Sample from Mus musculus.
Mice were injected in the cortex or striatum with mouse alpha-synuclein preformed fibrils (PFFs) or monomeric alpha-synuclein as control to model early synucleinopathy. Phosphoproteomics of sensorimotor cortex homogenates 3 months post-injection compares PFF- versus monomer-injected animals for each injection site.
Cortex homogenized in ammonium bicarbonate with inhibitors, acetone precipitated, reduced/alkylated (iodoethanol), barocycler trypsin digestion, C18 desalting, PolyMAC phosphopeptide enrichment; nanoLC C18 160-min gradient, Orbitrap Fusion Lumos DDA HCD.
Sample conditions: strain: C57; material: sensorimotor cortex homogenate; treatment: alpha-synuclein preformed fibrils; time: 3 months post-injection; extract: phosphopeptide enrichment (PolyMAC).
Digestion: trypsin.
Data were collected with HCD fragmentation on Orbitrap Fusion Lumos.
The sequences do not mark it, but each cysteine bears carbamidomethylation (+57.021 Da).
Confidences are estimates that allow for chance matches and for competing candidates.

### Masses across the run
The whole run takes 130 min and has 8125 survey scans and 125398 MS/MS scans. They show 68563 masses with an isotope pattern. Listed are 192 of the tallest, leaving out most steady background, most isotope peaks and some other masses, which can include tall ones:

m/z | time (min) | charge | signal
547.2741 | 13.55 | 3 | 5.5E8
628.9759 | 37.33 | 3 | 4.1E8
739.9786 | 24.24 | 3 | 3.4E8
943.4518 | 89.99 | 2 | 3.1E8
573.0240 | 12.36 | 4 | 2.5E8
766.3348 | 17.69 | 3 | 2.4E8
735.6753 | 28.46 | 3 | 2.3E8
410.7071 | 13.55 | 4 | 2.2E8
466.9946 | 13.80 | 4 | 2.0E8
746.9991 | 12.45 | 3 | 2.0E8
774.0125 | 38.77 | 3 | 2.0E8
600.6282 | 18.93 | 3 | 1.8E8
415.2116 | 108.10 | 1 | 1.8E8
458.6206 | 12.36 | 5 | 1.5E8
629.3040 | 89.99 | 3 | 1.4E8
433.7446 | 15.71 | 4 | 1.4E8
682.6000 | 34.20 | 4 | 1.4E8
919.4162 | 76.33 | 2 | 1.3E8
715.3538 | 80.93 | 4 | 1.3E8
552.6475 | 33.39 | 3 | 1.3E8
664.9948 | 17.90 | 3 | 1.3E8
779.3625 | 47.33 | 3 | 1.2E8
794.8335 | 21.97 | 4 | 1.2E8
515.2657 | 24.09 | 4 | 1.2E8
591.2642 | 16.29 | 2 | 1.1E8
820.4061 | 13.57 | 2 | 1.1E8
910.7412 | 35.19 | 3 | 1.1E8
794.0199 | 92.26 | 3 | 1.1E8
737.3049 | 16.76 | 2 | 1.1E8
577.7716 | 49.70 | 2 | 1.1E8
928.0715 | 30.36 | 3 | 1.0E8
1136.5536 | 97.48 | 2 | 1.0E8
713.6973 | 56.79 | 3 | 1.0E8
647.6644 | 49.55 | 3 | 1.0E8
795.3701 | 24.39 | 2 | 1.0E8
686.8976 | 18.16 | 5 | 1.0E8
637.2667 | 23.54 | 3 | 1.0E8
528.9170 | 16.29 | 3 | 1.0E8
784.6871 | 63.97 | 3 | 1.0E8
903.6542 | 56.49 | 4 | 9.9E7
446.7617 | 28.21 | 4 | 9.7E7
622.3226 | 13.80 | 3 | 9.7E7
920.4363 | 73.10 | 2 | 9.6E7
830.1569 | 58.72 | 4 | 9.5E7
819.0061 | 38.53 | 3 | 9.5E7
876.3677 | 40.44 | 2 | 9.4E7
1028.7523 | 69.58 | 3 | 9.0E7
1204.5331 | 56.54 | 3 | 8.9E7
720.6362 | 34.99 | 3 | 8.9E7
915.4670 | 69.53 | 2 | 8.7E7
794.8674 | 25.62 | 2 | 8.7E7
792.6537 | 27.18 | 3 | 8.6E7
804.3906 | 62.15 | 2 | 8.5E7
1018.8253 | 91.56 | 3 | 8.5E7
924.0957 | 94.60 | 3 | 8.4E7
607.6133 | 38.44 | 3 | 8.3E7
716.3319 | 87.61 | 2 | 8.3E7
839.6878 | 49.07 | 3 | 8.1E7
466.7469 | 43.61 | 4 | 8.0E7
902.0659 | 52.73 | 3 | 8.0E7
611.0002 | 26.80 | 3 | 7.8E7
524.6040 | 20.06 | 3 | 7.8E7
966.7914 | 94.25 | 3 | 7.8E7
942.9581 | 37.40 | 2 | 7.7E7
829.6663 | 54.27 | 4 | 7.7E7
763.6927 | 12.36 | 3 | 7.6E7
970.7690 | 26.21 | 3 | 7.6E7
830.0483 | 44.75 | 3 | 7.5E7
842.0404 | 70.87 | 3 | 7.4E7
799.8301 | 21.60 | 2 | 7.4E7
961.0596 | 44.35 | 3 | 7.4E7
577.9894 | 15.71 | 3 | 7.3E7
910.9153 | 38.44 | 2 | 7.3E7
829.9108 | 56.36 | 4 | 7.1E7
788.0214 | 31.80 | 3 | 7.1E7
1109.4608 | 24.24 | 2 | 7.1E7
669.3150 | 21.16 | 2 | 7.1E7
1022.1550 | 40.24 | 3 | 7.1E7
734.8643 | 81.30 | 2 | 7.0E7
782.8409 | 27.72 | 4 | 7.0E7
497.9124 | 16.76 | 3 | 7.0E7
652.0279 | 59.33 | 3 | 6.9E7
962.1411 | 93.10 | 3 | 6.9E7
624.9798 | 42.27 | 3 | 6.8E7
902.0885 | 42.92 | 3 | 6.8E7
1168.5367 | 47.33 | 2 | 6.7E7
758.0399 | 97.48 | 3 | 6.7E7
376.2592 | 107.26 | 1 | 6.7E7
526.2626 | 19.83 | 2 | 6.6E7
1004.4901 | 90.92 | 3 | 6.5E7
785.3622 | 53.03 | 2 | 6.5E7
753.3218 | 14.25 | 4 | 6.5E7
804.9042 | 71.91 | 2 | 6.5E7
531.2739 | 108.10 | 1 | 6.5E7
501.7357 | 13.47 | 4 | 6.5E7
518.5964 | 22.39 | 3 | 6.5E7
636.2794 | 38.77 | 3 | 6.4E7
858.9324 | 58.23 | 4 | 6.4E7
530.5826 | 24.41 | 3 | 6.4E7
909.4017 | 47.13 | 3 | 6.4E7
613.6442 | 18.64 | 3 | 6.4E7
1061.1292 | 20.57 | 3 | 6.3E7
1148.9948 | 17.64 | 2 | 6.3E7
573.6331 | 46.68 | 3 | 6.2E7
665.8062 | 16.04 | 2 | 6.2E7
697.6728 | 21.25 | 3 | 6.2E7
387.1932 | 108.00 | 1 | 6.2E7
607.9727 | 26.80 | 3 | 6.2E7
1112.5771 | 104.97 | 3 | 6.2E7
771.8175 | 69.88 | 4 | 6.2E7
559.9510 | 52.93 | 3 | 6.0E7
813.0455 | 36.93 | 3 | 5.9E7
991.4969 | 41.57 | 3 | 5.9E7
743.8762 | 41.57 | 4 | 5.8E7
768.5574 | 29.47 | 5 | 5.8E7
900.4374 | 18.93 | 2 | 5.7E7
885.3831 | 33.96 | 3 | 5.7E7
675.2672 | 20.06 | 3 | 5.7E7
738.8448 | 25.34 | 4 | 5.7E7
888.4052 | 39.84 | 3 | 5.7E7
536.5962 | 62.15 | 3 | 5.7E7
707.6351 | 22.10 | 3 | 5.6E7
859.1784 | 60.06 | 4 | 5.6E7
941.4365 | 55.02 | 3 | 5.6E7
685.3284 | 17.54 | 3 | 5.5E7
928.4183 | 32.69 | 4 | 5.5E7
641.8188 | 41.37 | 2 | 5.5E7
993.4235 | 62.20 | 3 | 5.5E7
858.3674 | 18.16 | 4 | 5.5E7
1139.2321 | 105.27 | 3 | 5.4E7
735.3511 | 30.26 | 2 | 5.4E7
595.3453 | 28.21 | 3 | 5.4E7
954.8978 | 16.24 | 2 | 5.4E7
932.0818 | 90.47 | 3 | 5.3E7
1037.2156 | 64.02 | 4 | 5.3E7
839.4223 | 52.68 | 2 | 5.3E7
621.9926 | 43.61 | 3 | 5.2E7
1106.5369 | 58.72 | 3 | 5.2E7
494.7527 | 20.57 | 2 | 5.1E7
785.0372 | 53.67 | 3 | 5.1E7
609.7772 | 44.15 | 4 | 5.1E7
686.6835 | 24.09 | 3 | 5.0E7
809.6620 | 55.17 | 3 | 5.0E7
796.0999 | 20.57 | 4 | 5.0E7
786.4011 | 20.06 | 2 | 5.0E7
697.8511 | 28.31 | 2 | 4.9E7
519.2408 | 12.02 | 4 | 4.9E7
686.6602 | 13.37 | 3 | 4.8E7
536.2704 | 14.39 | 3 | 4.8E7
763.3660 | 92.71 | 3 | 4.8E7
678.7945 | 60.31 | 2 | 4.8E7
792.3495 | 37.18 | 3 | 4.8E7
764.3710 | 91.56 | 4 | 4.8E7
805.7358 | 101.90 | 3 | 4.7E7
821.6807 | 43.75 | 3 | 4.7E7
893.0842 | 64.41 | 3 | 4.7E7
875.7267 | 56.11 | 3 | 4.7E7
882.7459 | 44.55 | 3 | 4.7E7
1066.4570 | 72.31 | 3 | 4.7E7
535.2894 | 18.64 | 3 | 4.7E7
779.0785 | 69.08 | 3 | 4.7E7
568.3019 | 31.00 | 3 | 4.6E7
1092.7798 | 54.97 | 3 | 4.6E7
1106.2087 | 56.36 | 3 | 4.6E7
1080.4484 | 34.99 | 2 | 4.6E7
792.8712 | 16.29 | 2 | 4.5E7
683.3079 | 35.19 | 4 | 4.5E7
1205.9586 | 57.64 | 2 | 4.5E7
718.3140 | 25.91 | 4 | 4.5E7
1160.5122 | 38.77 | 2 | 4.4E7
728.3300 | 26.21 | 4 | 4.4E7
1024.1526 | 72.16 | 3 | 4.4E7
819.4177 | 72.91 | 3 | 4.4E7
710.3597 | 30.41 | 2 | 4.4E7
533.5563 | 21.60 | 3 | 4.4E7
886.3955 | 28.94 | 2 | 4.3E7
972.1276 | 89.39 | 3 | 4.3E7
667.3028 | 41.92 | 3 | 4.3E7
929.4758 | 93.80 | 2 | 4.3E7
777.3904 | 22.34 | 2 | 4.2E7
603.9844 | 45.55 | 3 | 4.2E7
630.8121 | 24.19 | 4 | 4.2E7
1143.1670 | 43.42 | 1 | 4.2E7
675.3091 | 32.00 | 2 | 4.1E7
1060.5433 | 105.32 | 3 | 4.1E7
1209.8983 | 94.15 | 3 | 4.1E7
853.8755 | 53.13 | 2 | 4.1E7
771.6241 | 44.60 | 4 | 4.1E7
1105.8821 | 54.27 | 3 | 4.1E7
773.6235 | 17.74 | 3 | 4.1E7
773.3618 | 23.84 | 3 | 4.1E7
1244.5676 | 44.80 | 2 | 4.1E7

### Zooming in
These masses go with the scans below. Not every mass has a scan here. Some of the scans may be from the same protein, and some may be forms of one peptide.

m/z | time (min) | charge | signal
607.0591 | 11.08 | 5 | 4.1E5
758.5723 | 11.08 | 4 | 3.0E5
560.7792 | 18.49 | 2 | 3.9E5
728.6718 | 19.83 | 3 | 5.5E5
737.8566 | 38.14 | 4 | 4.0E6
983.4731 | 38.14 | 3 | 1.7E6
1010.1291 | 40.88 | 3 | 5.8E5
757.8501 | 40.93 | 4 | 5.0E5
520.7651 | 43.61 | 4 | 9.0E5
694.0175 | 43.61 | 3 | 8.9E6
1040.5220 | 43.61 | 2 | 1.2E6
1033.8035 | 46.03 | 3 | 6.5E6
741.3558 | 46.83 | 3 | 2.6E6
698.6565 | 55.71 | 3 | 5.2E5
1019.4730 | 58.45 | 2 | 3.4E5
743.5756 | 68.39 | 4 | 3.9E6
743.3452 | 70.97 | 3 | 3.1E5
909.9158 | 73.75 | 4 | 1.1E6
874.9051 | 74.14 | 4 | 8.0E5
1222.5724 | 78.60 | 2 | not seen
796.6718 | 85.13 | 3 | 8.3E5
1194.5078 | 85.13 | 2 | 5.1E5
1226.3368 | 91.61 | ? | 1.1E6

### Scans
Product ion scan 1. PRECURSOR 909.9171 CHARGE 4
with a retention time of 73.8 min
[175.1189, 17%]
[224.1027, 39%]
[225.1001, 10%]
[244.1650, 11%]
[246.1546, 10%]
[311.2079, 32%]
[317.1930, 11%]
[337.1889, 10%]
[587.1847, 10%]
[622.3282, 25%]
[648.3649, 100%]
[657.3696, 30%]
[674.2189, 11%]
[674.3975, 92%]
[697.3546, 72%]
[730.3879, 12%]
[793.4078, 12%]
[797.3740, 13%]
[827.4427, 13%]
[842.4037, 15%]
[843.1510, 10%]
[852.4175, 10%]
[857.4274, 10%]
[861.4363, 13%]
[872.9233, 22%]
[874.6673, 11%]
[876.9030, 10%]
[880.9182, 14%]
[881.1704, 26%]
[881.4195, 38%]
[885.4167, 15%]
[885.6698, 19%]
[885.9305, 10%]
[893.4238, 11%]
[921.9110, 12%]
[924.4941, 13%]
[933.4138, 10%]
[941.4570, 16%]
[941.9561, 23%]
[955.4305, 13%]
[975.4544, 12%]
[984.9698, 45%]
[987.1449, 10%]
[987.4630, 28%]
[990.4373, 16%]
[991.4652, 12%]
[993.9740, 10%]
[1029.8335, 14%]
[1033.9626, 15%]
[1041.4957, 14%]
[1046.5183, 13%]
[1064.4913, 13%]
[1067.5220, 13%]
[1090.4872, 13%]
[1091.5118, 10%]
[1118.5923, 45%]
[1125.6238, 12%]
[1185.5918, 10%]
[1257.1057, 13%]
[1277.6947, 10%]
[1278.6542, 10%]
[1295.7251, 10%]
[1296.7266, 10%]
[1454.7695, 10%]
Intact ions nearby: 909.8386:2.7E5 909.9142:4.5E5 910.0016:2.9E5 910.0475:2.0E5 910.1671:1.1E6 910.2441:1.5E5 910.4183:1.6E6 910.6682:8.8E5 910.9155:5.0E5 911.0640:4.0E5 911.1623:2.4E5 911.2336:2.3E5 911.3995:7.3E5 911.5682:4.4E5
Fragment assignments:
y1: 175.12
internal SH: 225.10
y2: 246.15
y3: 317.19
y12-H3PO4++: 648.36
b7-H3PO4: 657.37
y6: 674.40
y12++: 697.35
b9-H3PO4: 857.43
y16-H3PO4++: 872.92
precursor-H3PO4++++: 885.42
precursor-H3PO4++++ isotope: 885.67
y16++: 921.91
y17-H3PO4++: 941.46
y17-H3PO4++ isotope: 941.96
b9: 955.43
y18-H3PO4++: 984.97
y17++: 990.44
y18++: 1033.96
y19-H3PO4++: 1041.50
y19++: 1090.49
y24-H3PO4++: 1257.11
y11-H2O: 1278.65
y12-H3PO4: 1295.73
y12-H3PO4 isotope: 1296.73
Rank 1: ATS(+79.97)LKSSEAAGSSSLISHCSSDPADRLS(+79.97)PFLAAR
Certainty: long shot
Close rivals: ATSLKS(+79.97)SEAAGSSSLISHCSSDPADRLS(+79.97)PFLAAR (long shot); ATSLKSS(+79.97)EAAGSSSLISHCSSDPADRLS(+79.97)PFLAAR (long shot); AT(+79.97)SLKSSEAAGSSSLISHCSSDPADRLS(+79.97)PFLAAR (long shot)
Too few site-determining ions to place the modification firmly.
Protein: TBC1 domain family member 24 (Tbc1d24, Q3UUG6)

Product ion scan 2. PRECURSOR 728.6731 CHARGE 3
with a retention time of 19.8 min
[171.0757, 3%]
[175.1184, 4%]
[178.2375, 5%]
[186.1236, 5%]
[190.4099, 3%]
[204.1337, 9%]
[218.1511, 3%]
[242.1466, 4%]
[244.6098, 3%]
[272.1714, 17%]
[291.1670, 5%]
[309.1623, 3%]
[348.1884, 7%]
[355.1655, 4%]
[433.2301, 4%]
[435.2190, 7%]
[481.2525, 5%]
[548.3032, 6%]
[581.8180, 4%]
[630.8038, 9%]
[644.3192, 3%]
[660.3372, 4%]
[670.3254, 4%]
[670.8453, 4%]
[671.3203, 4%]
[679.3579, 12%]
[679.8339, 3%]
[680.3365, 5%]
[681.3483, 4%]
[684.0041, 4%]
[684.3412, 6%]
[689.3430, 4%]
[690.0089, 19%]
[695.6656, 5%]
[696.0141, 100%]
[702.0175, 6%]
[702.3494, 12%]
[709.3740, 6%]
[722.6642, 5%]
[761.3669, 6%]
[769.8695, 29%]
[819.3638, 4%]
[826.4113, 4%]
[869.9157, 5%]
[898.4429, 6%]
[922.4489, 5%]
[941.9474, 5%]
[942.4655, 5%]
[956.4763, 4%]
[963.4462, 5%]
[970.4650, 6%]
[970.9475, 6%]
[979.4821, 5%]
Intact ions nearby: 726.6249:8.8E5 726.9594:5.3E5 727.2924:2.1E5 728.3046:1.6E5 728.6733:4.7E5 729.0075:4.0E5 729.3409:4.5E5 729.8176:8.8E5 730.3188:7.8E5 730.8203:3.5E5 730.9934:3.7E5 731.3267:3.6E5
Fragment assignments:
y2-H2O: 186.12
y2: 204.13
y3: 291.17
y4: 348.19
b8-H3PO4++: 433.23
y5: 435.22
b5-H3PO4: 481.25
y6: 548.30
y13-H2O++: 680.34
y13++: 689.34
precursor-H3PO4+++: 696.01
b7-H3PO4: 709.37
precursor-H2O+++: 722.66
b14-H3PO4++: 769.87
b15-H3PO4++: 826.41
b16-H3PO4++: 869.92
b17-H3PO4++: 898.44
y18-NH3++: 922.45
b18-H3PO4++: 941.95
b8: 963.45
b19-H3PO4++: 970.47
y10: 979.48
Rank 1: RS(+79.97)PASIDRQNTQSDISGSGK
Certainty: toss-up
Close rivals: RSPAS(+79.97)IDRQNTQSDISGSGK (long shot)
Too few site-determining ions to place the modification firmly.
Protein: Signal-induced proliferation-associated 1-like protein 1 (Sipa1l1, Q8C0T5)

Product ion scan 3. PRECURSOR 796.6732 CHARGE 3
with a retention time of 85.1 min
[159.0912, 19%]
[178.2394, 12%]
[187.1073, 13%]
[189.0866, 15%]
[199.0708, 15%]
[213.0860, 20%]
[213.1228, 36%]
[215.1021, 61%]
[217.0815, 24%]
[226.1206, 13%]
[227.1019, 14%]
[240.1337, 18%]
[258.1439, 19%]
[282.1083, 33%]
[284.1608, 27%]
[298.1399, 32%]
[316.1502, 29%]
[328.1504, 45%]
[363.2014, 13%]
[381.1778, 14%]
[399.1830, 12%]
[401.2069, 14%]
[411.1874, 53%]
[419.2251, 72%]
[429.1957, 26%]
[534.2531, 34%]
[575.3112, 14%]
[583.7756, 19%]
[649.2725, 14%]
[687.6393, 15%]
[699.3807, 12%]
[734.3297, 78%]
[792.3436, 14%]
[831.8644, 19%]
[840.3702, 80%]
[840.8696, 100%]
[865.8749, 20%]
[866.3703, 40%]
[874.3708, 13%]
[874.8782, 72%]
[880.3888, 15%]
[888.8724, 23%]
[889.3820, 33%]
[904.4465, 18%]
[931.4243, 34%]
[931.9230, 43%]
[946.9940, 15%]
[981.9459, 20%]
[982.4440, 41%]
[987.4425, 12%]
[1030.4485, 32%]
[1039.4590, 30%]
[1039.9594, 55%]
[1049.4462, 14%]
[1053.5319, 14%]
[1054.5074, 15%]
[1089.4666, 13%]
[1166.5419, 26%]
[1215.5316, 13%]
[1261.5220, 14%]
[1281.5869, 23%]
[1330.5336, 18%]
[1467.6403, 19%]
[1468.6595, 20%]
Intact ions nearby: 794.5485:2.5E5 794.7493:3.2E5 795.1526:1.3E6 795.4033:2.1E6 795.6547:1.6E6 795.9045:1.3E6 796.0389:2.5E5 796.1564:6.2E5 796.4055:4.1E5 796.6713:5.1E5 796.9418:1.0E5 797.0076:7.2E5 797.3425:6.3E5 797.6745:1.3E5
Fragment assignments:
imm W: 159.09
internal VD-CO: 187.11
internal DT-CO: 189.09
internal DT-H2O: 199.07
internal PD: 213.09
b2: 213.12
internal VD: 215.10
internal DT: 217.08
y2-NH3: 258.14
internal VDT-H2O: 298.14
internal VDT: 316.15
b3: 328.15
b4-H2O: 411.19
y4: 419.23
b4: 429.20
y5: 534.25
y10++: 583.78
y6: 649.27
y12++: 734.33
y14-NH3++: 831.86
y14++: 840.37
y14++ isotope: 840.87
y15-H3PO4++: 874.88
y8: 904.45
y16-H3PO4++: 931.42
y16-H3PO4++ isotope: 931.92
y17-H3PO4++: 981.95
y17-H3PO4++ isotope: 982.44
y18-H3PO4++: 1039.46
y18-H3PO4++ isotope: 1039.96
y10: 1166.54
y11: 1281.59
y12: 1467.64
Rank 1: (+42.01)-AVDTLS(+79.97)PDWDFDRVDDGSQK
Certainty: near certain
Protein: WASH complex subunit 4 (Washc4, Q3UMB9)

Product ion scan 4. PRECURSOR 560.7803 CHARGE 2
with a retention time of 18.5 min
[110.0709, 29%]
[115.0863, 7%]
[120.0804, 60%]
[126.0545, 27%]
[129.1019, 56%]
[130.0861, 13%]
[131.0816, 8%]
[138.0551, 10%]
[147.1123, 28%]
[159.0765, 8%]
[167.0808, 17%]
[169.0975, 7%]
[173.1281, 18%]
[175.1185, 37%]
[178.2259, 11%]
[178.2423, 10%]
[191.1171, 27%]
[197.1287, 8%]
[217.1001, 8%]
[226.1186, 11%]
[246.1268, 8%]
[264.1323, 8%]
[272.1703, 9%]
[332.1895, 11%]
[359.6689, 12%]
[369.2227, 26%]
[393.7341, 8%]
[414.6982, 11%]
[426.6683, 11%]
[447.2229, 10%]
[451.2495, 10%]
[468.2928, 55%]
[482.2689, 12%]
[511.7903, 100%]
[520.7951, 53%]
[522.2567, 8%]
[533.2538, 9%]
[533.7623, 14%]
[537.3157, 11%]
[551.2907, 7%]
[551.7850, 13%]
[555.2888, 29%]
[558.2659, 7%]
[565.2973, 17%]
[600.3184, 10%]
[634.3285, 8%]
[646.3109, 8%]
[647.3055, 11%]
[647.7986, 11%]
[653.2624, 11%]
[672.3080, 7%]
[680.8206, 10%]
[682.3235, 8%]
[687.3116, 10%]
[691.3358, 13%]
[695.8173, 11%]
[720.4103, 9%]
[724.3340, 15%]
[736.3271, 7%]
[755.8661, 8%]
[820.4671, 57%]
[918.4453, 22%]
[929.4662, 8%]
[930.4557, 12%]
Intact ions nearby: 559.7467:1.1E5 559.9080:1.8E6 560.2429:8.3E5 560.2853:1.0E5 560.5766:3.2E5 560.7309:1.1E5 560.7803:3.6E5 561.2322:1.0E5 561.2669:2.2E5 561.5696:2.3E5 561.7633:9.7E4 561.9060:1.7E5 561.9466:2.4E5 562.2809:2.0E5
Fragment assignments:
b2-NH3: 169.10
y1: 175.12
y2: 272.17
y6-H2O++: 359.67
y4: 468.29
precursor-H3PO4++: 511.79
y5-H3PO4: 537.32
b6-H3PO4: 555.29
b6: 653.26
y6: 736.33
Rank 1: KGAQTS(+79.97)PVPR
Certainty: toss-up
Protein: Zinc finger protein 423 (Znf423, Q80TS5), if the peptide is right

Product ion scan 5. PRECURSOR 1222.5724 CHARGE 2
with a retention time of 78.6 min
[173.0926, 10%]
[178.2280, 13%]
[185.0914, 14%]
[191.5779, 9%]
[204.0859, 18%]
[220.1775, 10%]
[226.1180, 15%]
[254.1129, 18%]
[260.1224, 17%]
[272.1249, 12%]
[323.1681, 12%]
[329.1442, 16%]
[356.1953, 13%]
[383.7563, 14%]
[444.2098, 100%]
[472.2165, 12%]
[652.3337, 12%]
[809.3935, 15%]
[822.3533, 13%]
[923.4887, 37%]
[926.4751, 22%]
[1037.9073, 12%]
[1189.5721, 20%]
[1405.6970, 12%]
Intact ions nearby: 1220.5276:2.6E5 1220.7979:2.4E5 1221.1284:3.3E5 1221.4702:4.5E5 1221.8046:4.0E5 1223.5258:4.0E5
Fragment assignments:
y2: 173.09
internal PS: 185.09
internal PSS-H2O: 254.11
y3: 260.12
internal PSS: 272.12
y4-H2O: 329.14
internal VQQ: 356.20
y5: 444.21
b4: 472.22
b7-H2O: 809.39
y10: 923.49
b8: 926.48
Rank 1: EVGWVQQVPNTTT(+79.97)PPATLPSSGP isolated at M+1
Certainty: toss-up
Close rivals: EVGWVQQVPNT(+79.97)TTPPATLPSSGP isolated at M+1 (long shot); EVGWVQQVPNTT(+79.97)TPPATLPSSGP isolated at M+1 (long shot); EVGWVQQVPN(+0.98)T(+79.97)TTPPATLPSSGP (long shot)
Protein: Cytoglobin (Cygb, Q9CX80)

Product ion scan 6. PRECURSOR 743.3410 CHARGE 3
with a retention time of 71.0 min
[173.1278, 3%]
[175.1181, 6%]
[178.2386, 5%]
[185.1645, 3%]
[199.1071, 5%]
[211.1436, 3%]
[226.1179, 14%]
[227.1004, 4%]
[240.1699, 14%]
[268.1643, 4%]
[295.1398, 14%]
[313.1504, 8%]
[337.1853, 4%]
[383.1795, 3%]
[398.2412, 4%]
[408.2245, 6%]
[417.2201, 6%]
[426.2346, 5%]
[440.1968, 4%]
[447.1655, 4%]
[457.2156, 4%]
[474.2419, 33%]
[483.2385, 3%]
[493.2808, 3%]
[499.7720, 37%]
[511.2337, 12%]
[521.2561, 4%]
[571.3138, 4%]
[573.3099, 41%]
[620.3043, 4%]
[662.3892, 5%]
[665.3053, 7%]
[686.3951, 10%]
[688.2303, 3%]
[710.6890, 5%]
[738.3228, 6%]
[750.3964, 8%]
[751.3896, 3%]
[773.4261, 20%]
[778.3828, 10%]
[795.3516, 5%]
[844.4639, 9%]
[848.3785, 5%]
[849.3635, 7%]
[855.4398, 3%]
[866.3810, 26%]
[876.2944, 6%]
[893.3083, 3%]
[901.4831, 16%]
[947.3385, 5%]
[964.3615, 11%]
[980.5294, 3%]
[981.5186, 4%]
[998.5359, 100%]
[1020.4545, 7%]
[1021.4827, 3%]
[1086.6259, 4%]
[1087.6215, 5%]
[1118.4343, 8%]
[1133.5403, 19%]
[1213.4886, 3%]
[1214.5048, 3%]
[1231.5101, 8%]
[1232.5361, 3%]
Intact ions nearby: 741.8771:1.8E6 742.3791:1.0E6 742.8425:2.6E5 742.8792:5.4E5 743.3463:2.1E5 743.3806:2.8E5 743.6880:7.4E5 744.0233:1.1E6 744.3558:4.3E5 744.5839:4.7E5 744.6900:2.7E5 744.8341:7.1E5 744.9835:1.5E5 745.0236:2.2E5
Fragment assignments:
y1: 175.12
internal IP: 211.14
internal GAP: 226.12
internal PGI: 268.16
internal PGAS: 313.15
y5: 417.22
internal PGASI: 426.23
y6-NH3: 457.22
y6: 474.24
y12++: 499.77
y7: 573.31
y8: 686.40
b7: 688.23
precursor-H3PO4+++: 710.69
y9: 773.43
y10: 844.46
y11: 901.48
y12-H2O: 980.53
y12-NH3: 981.52
y12: 998.54
Rank 1: (-17.03)-QSGT(+79.97)PPGM(+15.99)GAPGIPGASIVGGAGGR
Certainty: toss-up
Close rivals: (-17.03)-QSGT(+79.97)PPGMGAP(+15.99)GIPGASIVGGAGGR (toss-up); (-17.03)-QS(+79.97)GTPPGM(+15.99)GAPGIPGASIVGGAGGR (long shot)
Too few site-determining ions to place the modification firmly.
Protein: RAB11-binding protein RELCH (Relch, Q148V7)

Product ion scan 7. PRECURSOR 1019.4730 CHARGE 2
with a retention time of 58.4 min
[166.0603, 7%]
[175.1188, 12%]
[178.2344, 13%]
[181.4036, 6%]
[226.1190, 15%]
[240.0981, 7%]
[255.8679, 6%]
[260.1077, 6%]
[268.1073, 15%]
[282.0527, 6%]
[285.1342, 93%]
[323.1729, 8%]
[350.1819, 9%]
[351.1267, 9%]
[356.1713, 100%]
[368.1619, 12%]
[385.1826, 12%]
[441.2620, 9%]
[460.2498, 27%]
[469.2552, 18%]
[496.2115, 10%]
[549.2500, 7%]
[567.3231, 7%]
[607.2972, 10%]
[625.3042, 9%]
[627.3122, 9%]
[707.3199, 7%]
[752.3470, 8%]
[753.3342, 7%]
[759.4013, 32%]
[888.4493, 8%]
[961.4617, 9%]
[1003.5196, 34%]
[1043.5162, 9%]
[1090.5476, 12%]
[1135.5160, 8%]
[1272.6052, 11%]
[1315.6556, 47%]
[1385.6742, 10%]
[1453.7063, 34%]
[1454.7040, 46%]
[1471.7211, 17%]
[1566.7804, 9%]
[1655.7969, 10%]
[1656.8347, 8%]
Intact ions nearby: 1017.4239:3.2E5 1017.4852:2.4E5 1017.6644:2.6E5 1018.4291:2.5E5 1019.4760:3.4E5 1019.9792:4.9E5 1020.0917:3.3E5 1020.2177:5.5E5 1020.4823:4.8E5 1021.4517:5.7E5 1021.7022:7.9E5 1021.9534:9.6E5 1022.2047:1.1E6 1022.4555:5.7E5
Fragment assignments:
y1: 175.12
internal PQ: 226.12
b2: 285.13
b3: 356.17
a4: 441.26
y4: 460.25
b4: 469.26
b6-H3PO4: 625.30
y7: 759.40
y8-H2O: 888.45
y9: 1003.52
y10: 1090.55
y12: 1315.66
y14-H3PO4: 1471.72
Rank 1: FHALSS(+79.97)PQSPFPTTPTSR
Certainty: very likely
Close rivals: FHALS(+79.97)SPQSPFPTTPTSR (long shot)
Too few site-determining ions to place the modification firmly.
Protein: Signal-induced proliferation-associated 1-like protein 1 (Sipa1l1, Q8C0T5)

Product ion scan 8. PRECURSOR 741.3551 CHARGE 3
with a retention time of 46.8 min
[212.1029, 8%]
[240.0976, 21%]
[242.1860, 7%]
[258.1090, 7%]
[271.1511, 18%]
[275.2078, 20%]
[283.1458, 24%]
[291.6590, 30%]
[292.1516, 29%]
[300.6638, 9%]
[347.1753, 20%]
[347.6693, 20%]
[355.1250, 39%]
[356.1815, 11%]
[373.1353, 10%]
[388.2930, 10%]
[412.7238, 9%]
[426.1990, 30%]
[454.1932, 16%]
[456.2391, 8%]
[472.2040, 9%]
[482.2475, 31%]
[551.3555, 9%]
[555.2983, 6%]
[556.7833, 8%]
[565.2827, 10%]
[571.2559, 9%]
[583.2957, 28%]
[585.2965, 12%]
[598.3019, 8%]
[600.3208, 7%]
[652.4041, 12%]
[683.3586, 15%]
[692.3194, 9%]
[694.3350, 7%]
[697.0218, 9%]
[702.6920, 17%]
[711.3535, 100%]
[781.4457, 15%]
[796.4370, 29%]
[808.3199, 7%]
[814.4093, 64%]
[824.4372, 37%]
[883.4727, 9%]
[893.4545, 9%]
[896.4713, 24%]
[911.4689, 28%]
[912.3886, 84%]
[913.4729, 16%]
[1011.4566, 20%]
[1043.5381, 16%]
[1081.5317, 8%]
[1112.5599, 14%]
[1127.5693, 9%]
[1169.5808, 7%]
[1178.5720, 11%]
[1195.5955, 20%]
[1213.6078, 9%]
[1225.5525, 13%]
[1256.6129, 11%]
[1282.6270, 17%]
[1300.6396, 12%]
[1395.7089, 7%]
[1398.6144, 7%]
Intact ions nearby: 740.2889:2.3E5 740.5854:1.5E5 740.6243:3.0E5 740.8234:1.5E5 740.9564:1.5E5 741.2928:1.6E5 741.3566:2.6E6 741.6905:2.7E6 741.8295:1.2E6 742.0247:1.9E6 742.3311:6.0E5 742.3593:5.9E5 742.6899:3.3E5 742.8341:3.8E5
Fragment assignments:
internal NP: 212.10
internal IK: 242.19
b2: 271.15
y2: 275.21
b5-H2O++: 283.15
b5++: 292.15
b6-H2O++: 347.18
b6-NH3++: 347.67
b6++: 356.18
y3: 388.29
b7++: 412.72
b8++: 456.24
b4: 482.25
y4: 551.36
a5: 555.30
y9-H3PO4++: 556.78
b5-H2O: 565.28
b5: 583.30
y5: 652.40
a6: 683.36
b6: 711.35
y6: 781.45
b7: 824.44
a8: 883.47
b8-H2O: 893.45
y7: 896.47
b8: 911.47
y8: 1043.54
b10-H3PO4: 1081.53
y9-H3PO4: 1112.56
y10-H3PO4: 1213.61
y11-H3PO4: 1300.64
y11: 1398.61
Rank 1: RNPNTQLSTS(+79.97)FDETYIKK
Certainty: very likely
Protein: Neuronal tyrosine-phosphorylated phosphoinositide-3-kinase adapter 2 (Nyap2, Q8BM65)

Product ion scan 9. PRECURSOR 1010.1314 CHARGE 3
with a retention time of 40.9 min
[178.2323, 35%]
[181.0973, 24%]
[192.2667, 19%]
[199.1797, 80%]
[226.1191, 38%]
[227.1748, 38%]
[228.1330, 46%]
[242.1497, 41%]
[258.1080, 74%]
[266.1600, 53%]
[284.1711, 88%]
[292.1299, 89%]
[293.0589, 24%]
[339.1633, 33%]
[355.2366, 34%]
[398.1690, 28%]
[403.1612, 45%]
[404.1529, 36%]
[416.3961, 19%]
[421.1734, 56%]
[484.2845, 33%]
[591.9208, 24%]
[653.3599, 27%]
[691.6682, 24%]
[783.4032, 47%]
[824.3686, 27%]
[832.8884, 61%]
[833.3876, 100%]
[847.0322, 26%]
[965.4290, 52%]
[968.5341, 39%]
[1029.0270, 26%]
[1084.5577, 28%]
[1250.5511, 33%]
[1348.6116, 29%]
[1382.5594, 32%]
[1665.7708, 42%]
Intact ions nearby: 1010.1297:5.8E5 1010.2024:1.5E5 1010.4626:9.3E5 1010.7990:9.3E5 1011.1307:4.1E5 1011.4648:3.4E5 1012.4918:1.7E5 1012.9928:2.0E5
Fragment assignments:
a2: 199.18
b2: 227.17
y2-H2O: 266.16
y2: 284.17
b3: 355.24
internal PQGD: 398.17
internal QEY-H2O: 403.16
internal QEY: 421.17
b4: 484.28
y7: 783.40
y16-H3PO4++: 832.89
y16-H3PO4++ isotope: 833.39
y9: 968.53
Rank 1: ILQEYQVQYTPQGDS(+79.97)DDGKGNQTVHK
Certainty: very likely
Protein: Glutaminase kidney isoform, mitochondrial (Gls, D3Z7P3)

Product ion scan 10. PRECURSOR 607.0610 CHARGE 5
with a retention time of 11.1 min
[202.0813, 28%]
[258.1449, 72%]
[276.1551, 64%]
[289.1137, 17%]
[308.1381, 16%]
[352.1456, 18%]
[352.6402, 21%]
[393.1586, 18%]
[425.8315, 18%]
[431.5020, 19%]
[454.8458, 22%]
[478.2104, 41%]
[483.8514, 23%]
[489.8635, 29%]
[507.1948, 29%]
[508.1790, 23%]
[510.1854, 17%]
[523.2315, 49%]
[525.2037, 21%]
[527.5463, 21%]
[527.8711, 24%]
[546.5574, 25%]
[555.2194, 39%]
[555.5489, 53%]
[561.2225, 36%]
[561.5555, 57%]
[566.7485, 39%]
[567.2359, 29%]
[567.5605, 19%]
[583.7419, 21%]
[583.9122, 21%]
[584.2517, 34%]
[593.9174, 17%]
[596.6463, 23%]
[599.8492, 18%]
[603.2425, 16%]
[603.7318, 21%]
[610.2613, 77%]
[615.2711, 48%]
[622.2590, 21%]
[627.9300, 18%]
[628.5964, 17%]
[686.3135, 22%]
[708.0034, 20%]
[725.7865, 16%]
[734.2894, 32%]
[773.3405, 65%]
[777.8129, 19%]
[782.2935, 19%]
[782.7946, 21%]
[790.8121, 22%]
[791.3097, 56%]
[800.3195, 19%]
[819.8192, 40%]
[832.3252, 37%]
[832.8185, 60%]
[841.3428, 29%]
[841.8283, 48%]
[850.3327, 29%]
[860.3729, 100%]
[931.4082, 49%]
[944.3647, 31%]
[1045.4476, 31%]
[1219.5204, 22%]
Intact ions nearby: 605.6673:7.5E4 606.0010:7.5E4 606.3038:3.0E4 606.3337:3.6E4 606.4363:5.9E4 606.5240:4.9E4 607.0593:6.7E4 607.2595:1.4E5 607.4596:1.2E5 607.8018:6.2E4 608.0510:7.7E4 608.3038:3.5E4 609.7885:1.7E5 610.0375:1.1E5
Fragment assignments:
internal SN: 202.08
y2-H2O: 258.14
y2: 276.16
internal SSN: 289.11
y5++: 308.14
b4-NH3: 393.16
y4: 478.21
b5-H2O: 507.19
b5-NH3: 508.18
y10++: 523.23
b5: 525.20
y11++: 566.75
b16+++: 567.24
b11-H2O++: 603.24
b11-NH3++: 603.73
y12++: 610.26
y5: 615.27
y6: 686.31
b14-NH3++: 734.29
y7: 773.34
b15-H2O++: 790.81
b15-NH3++: 791.31
b16-H2O++: 841.34
b16-NH3++: 841.83
b16++: 850.33
y8: 860.37
y9: 931.41
y10: 1045.45
y12: 1219.52
Rank 1: QGHSDSHYSSHSSSNTLSSNASSAHSDEK
Certainty: very likely
Protein: Signal-induced proliferation-associated 1-like protein 1 (Sipa1l1, Q8C0T5)

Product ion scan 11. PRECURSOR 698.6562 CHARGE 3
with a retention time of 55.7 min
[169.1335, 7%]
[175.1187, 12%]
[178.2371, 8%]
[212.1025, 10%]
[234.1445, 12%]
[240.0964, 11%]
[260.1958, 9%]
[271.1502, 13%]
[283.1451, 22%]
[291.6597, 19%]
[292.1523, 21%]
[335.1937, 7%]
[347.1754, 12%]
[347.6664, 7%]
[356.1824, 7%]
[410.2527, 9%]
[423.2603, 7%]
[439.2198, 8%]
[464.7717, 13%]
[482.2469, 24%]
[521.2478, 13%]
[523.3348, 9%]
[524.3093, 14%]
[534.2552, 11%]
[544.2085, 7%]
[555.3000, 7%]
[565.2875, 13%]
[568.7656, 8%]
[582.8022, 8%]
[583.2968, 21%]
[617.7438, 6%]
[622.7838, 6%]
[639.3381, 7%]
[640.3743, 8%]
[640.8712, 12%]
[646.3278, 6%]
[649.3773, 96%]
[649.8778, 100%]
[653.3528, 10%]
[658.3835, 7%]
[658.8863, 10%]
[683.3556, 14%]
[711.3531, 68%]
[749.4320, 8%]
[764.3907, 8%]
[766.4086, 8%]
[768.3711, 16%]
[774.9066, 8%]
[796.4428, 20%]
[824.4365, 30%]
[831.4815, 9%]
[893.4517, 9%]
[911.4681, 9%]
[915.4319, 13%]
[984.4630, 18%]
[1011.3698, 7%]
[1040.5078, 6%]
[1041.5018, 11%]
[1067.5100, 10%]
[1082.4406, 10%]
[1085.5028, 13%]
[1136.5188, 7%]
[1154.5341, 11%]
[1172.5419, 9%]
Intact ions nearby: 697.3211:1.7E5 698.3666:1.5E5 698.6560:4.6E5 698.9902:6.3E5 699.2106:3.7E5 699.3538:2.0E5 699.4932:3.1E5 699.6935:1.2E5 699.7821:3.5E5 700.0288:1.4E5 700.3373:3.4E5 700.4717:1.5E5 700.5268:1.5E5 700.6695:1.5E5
Against scan 8, this peptide measures about 128.10 Da lighter. Recurring here: that scan's b2, b4, b5, b5++, b6, b6++, b7 and b8. Shifted by that mass: scan 8's y3 to 260.20 (y2 here), y4 to 423.26 (y3 here), y5 to 524.31 (y4 here), y6 to 653.35 (y5 here), y7 to 768.37 (y6 here).
Fragment assignments:
y2: 260.20
b2: 271.15
b5-H2O++: 283.15
b5++: 292.15
b6-H2O++: 347.18
b6-NH3++: 347.67
b6++: 356.18
y3: 423.26
b4: 482.25
y4: 524.31
a5: 555.30
b5-H2O: 565.29
b5: 583.30
y5: 653.35
a6: 683.36
b6: 711.35
y6: 768.37
a7: 796.44
b7: 824.44
b8-H2O: 893.45
b8: 911.47
y7: 915.43
y8-H3PO4: 984.46
y8: 1082.44
y9-H3PO4: 1085.50
y10-H3PO4: 1172.54
Rank 1: RNPNTQLSTS(+79.97)FDETYIK
Certainty: very likely
Close rivals: RNPNTQLST(+79.97)SFDETYIK (long shot)
Too few site-determining ions to place the modification firmly.
Protein: Neuronal tyrosine-phosphorylated phosphoinositide-3-kinase adapter 2 (Nyap2, Q8BM65)

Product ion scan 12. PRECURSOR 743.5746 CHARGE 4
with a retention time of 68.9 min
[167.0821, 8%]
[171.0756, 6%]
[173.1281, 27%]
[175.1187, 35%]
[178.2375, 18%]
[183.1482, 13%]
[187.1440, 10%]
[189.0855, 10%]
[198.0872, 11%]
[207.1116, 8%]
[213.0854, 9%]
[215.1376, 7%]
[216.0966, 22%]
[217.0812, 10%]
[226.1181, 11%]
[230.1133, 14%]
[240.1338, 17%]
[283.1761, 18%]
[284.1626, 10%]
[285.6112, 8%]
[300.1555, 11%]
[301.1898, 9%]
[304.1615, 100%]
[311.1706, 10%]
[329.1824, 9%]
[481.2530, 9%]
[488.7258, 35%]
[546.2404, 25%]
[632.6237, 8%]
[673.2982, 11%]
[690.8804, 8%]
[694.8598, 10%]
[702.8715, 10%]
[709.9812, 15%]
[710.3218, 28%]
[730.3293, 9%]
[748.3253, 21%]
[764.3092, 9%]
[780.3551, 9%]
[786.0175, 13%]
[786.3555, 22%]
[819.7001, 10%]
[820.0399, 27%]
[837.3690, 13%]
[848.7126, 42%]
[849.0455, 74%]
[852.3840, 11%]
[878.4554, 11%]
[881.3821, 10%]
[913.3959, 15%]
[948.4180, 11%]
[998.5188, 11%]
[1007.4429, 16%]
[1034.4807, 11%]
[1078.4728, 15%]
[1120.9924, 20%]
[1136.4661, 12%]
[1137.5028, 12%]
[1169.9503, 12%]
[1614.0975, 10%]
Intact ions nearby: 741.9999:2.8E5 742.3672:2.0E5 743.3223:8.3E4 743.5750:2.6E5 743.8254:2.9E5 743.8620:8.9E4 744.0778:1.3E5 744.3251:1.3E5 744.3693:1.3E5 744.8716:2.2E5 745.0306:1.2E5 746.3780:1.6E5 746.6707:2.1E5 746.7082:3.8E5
Fragment assignments:
y1: 175.12
b3-H2O: 198.09
b3: 216.10
a4: 301.19
y2: 304.16
b4-H2O: 311.17
b4: 329.18
y8++: 488.73
y9++: 546.24
b10-H2O: 1007.44
Rank 1: AGSISTLDS(+79.97)LDFARYSDDGNRETDER isolated at M+1
Certainty: long shot
Close rivals: AGSIS(+79.97)TLDSLDFARYSDDGNRETDER isolated at M+1 (long shot); AGSIST(+79.97)LDSLDFARYSDDGNRETDER isolated at M+1 (long shot); AGSISTLDSLDFARYS(+79.97)DDGNRETDER isolated at M+1 (long shot)
Too few site-determining ions to place the modification firmly.
Protein: RAB11-binding protein RELCH (Relch, Q148V7), if the peptide is right

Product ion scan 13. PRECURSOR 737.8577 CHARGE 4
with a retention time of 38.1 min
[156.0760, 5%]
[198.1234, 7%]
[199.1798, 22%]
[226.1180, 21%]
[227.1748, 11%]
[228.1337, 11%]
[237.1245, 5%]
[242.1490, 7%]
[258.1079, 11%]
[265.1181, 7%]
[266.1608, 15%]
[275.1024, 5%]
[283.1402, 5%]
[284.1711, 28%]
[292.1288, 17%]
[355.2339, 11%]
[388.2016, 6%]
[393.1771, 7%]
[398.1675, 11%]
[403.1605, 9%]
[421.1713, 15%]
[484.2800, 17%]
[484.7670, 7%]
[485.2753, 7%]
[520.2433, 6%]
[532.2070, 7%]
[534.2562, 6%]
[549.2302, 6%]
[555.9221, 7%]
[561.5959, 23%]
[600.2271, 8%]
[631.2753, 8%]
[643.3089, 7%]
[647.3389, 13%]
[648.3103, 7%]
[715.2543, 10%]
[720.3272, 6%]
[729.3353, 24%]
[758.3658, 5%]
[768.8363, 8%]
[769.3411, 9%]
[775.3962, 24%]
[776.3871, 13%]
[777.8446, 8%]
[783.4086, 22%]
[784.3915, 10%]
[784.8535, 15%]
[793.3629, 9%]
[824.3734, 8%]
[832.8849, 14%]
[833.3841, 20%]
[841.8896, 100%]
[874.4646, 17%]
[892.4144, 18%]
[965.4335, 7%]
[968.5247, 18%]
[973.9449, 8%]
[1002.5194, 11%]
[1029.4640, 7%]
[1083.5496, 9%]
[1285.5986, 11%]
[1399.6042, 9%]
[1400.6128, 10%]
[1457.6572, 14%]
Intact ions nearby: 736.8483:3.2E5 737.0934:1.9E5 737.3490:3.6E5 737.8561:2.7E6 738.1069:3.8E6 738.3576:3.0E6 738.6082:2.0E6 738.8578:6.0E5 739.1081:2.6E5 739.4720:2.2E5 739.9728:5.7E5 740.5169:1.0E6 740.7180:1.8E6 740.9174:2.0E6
Compared with scan 9, this peptide measures about 79.97 Da lighter. Shared peaks include scan 9's b2, b3, b4, y2, y7 and y9.
Fragment assignments:
internal PQ-CO: 198.12
a2: 199.18
internal PQ: 226.12
b2: 227.17
internal QV: 228.13
internal YT-CO: 237.12
internal LQ: 242.15
internal QE: 258.11
internal YT: 265.12
y2-H2O: 266.16
internal PQG: 283.14
y2: 284.17
internal YQ: 292.13
b3: 355.23
internal QYT: 393.18
internal PQGD: 398.17
internal QEY-H2O: 403.16
internal QEY: 421.17
b4: 484.28
y9++: 484.77
internal LQEY: 534.26
internal QEYQ: 549.23
y16+++: 561.60
internal PQGDSD: 600.23
y12++: 643.31
b5: 647.34
y14-H2O++: 720.33
y14++: 729.34
b6-NH3: 758.37
b6: 775.40
y7: 783.41
y15-NH3++: 784.85
y15++: 793.36
y16-H2O++: 832.88
y16-H2O++ isotope: 833.38
y16++: 841.89
b7: 874.46
y17++: 892.41
y18-NH3++: 965.43
y9: 968.52
y18++: 973.94
b8: 1002.52
y19-NH3++: 1029.46
y10: 1083.55
y12: 1285.60
y14: 1457.66
Rank 1: ILQEYQVQYTPQGDSDDGKGNQTVHK
Certainty: near certain
Protein: Glutaminase kidney isoform, mitochondrial (Gls, D3Z7P3)

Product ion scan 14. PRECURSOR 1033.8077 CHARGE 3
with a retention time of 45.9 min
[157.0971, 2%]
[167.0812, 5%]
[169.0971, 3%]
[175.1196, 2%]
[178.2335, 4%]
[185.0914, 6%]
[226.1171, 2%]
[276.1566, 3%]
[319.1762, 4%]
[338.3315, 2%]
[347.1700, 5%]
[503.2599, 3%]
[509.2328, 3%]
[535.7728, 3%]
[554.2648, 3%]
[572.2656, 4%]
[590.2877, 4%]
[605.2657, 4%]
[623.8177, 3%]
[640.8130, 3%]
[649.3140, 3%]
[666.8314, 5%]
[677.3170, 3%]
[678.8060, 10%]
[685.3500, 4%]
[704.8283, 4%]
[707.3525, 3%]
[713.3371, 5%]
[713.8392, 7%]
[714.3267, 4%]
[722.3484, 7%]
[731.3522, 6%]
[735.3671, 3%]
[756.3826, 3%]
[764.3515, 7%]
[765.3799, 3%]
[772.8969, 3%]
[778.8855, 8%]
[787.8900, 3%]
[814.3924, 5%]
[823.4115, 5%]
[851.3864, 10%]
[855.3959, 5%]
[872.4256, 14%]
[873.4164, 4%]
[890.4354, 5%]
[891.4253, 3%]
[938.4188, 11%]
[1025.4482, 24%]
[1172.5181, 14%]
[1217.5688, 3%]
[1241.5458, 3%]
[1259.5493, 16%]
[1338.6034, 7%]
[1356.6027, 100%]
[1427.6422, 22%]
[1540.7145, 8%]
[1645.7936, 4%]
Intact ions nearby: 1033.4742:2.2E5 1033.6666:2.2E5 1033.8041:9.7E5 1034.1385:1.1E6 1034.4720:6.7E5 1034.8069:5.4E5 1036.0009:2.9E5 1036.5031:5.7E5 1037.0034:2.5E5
Fragment assignments:
internal SP-CO: 157.10
internal SP-H2O: 167.08
internal AP: 169.10
y1: 175.12
internal SP: 185.09
y5: 503.26
internal EELH: 509.23
internal PTASSQ: 572.27
y6: 590.29
y7: 677.32
y14++: 678.81
y15++: 714.33
b14-H3PO4++: 731.35
y8: 764.35
b15-H3PO4++: 787.89
b16-H3PO4++: 823.41
y9: 851.39
b8-H3PO4: 890.44
y10: 938.42
y11: 1025.45
y12: 1172.52
y13-H2O: 1241.55
y13: 1259.55
y14-H2O: 1338.60
y14: 1356.60
y15: 1427.64
y16: 1540.71
Rank 1: S(+79.97)SPKEELHPTASSQLAPSFSSSSSSSSGPR
Certainty: long shot
Close rivals: SS(+79.97)PKEELHPTASSQLAPSFSSSSSSSSGPR (long shot); SSPKEELHPTAS(+79.97)SQLAPSFSSSSSSSSGPR (long shot); SSPKEELHPT(+79.97)ASSQLAPSFSSSSSSSSGPR (long shot)
Too few site-determining ions to place the modification firmly.
Protein: Signal-induced proliferation-associated 1-like protein 1 (Sipa1l1, Q8C0T5)

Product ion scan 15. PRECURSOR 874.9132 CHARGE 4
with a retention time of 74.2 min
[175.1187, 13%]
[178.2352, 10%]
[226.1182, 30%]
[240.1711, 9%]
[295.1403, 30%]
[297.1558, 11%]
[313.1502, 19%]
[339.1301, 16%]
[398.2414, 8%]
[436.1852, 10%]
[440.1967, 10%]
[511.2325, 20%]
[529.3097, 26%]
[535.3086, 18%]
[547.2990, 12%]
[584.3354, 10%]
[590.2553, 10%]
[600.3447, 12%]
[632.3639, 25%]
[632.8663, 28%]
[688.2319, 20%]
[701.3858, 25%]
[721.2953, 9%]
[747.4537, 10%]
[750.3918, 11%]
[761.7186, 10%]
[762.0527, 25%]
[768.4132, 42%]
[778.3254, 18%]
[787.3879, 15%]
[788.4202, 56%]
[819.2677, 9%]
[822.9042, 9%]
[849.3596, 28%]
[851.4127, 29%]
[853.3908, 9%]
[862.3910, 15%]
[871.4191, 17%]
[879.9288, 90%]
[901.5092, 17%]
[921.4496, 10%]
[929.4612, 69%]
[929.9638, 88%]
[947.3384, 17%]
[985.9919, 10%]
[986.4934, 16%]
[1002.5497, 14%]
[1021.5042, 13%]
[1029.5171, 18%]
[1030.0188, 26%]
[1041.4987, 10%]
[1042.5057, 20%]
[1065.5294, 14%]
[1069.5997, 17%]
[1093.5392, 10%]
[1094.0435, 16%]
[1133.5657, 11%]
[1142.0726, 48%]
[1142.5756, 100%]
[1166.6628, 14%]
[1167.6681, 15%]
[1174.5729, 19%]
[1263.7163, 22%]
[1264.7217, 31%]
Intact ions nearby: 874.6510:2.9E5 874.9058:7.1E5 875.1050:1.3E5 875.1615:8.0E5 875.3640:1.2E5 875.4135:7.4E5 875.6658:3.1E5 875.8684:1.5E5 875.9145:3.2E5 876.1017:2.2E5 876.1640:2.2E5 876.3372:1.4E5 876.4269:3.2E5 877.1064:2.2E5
Fragment assignments:
y1: 175.12
internal GAP: 226.12
internal PGAS: 313.15
b4-H3PO4: 339.13
b5-H3PO4: 436.19
internal PPGMG: 440.20
internal PPGMGA: 511.23
b7-H3PO4: 590.26
b7: 688.23
b8-H3PO4: 721.30
y25+++: 761.72
y25+++ isotope: 762.05
b9-H3PO4: 778.33
y16++: 787.39
b8: 819.27
y17++: 822.90
b10-H3PO4: 849.36
y18++: 851.41
y19-NH3++: 871.42
y19++: 879.93
y20++: 929.46
y20++ isotope: 929.96
b10: 947.34
y21++: 985.99
y21++ isotope: 986.49
y22++: 1029.52
y22++ isotope: 1030.02
y24++: 1093.54
y24++ isotope: 1094.04
y25-NH3++: 1133.57
y25++: 1142.07
y25++ isotope: 1142.58
y12: 1174.57
Rank 1: (-17.03)-QSGT(+79.97)PPGMGAPGIPGASIVGGAGGREPSTTSGGGQLNR
Certainty: likely
Close rivals: (-17.03)-QS(+79.97)GTPPGMGAPGIPGASIVGGAGGREPSTTSGGGQLNR (long shot)
Too few site-determining ions to place the modification firmly.
Protein: RAB11-binding protein RELCH (Relch, Q148V7)

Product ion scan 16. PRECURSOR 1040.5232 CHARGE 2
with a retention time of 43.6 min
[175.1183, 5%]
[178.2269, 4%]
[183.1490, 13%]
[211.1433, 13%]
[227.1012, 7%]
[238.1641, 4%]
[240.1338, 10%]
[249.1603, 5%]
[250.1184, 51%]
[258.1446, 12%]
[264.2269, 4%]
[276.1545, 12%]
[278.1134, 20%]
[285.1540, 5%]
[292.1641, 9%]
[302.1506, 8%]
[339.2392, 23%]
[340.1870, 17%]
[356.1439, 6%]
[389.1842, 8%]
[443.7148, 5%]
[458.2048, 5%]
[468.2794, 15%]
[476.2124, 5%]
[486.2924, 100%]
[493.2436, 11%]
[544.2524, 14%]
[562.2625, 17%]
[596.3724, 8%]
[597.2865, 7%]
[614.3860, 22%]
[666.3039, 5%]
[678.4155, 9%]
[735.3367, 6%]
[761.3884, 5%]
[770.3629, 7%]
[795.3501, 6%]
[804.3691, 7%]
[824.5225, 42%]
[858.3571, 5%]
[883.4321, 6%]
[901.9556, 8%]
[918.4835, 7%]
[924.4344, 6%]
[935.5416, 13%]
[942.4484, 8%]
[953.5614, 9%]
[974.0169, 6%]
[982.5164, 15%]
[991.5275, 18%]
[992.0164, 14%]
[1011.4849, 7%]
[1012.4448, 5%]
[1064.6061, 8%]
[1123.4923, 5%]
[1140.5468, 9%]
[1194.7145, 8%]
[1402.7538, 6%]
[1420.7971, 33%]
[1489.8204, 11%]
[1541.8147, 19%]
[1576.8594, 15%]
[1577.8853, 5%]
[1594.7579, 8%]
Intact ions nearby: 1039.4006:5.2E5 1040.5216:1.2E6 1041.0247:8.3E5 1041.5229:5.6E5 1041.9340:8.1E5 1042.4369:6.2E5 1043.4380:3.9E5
Fragment assignments:
internal PI-CO: 183.15
internal PI: 211.14
internal PE: 227.10
a2: 250.12
y2-H2O: 258.14
y2: 276.15
b2: 278.11
internal YK: 292.16
internal PIK: 339.24
internal PEI: 340.19
b3-NH3: 389.18
y4-H2O: 468.28
b4-NH3: 476.21
y4: 486.29
b4: 493.24
b5-H3PO4: 562.26
y5-H2O: 596.37
internal PEIQE: 597.29
y5: 614.39
internal PIKPLE: 678.42
y7: 824.52
y15++: 901.96
b16-H3PO4++: 918.48
y8-H2O: 935.54
y8: 953.56
precursor-H3PO4++: 991.53
y9-NH3: 1064.61
y10: 1194.71
y12: 1420.80
y13-H3PO4: 1489.82
y14-H3PO4: 1576.86
b13: 1594.76
Rank 1: NYKSS(+79.97)PEIQEPIKPLEK
Certainty: near certain
Protein: RAB11-binding protein RELCH (Relch, Q148V7)

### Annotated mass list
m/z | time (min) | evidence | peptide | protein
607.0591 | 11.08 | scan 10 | QGHSDSHYSSHSSSNTLSSNASSAHSDEK | Sipa1l1
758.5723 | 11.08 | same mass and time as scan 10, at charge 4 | QGHSDSHYSSHSSSNTLSSNASSAHSDEK | Sipa1l1
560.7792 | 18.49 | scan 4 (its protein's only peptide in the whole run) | KGAQTS(+79.97)PVPR (uncertain) | Znf423, if the peptide is right (rests on one peptide)
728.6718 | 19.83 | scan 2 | RS(+79.97)PASIDRQNTQSDISGSGK (site uncertain) | Sipa1l1
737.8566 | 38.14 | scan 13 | ILQEYQVQYTPQGDSDDGKGNQTVHK | Gls
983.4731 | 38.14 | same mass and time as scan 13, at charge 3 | ILQEYQVQYTPQGDSDDGKGNQTVHK | Gls
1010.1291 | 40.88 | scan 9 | ILQEYQVQYTPQGDS(+79.97)DDGKGNQTVHK | Gls
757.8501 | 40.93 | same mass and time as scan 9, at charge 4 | ILQEYQVQYTPQGDS(+79.97)DDGKGNQTVHK | Gls
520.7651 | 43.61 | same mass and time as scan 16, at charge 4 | NYKSS(+79.97)PEIQEPIKPLEK | Relch
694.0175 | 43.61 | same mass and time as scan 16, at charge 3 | NYKSS(+79.97)PEIQEPIKPLEK | Relch
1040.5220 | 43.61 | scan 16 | NYKSS(+79.97)PEIQEPIKPLEK | Relch
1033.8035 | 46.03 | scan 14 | S(+79.97)SPKEELHPTASSQLAPSFSSSSSSSSGPR (site uncertain) | Sipa1l1
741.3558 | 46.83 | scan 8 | RNPNTQLSTS(+79.97)FDETYIKK | Nyap2
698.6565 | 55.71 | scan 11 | RNPNTQLSTS(+79.97)FDETYIK (site uncertain) | Nyap2
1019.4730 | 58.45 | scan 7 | FHALSS(+79.97)PQSPFPTTPTSR (site uncertain) | Sipa1l1
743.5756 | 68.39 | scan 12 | AGSISTLDS(+79.97)LDFARYSDDGNRETDER isolated at M+1 (only a guess) | Relch, if the peptide is right
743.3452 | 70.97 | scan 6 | (-17.03)-QSGT(+79.97)PPGM(+15.99)GAPGIPGASIVGGAGGR (site uncertain) | Relch
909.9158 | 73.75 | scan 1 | ATS(+79.97)LKSSEAAGSSSLISHCSSDPADRLS(+79.97)PFLAAR (site uncertain) | Tbc1d24
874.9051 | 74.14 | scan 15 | (-17.03)-QSGT(+79.97)PPGMGAPGIPGASIVGGAGGREPSTTSGGGQLNR (site uncertain) | Relch
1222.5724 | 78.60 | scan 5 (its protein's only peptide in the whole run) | EVGWVQQVPNTTT(+79.97)PPATLPSSGP isolated at M+1 (modification uncertain) | Cygb (rests on one peptide)
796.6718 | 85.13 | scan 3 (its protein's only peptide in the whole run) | (+42.01)-AVDTLS(+79.97)PDWDFDRVDDGSQK | Washc4 (rests on one peptide)
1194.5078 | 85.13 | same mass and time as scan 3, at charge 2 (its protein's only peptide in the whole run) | (+42.01)-AVDTLS(+79.97)PDWDFDRVDDGSQK | Washc4 (rests on one peptide)
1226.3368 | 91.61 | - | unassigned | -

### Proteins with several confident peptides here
- Scans 2, 7, 10 and 14: 4 peptides of Signal-induced proliferation-associated 1-like protein 1 (Sipa1l1, Q8C0T5). These scans cover residues 1180-1199, 1253-1281, 1421-1450 and 1539-1556 of its 1782 residues.
- Scans 6, 15 and 16: 3 peptides of RAB11-binding protein RELCH (Relch, Q148V7). These scans cover residues 140-177 and 240-256 of its 1216 residues. Scan 12 may belong here too.
- Scans 8 and 11: 2 peptides of Neuronal tyrosine-phosphorylated phosphoinositide-3-kinase adapter 2 (Nyap2, Q8BM65). These scans cover residues 229-246 of its 682 residues.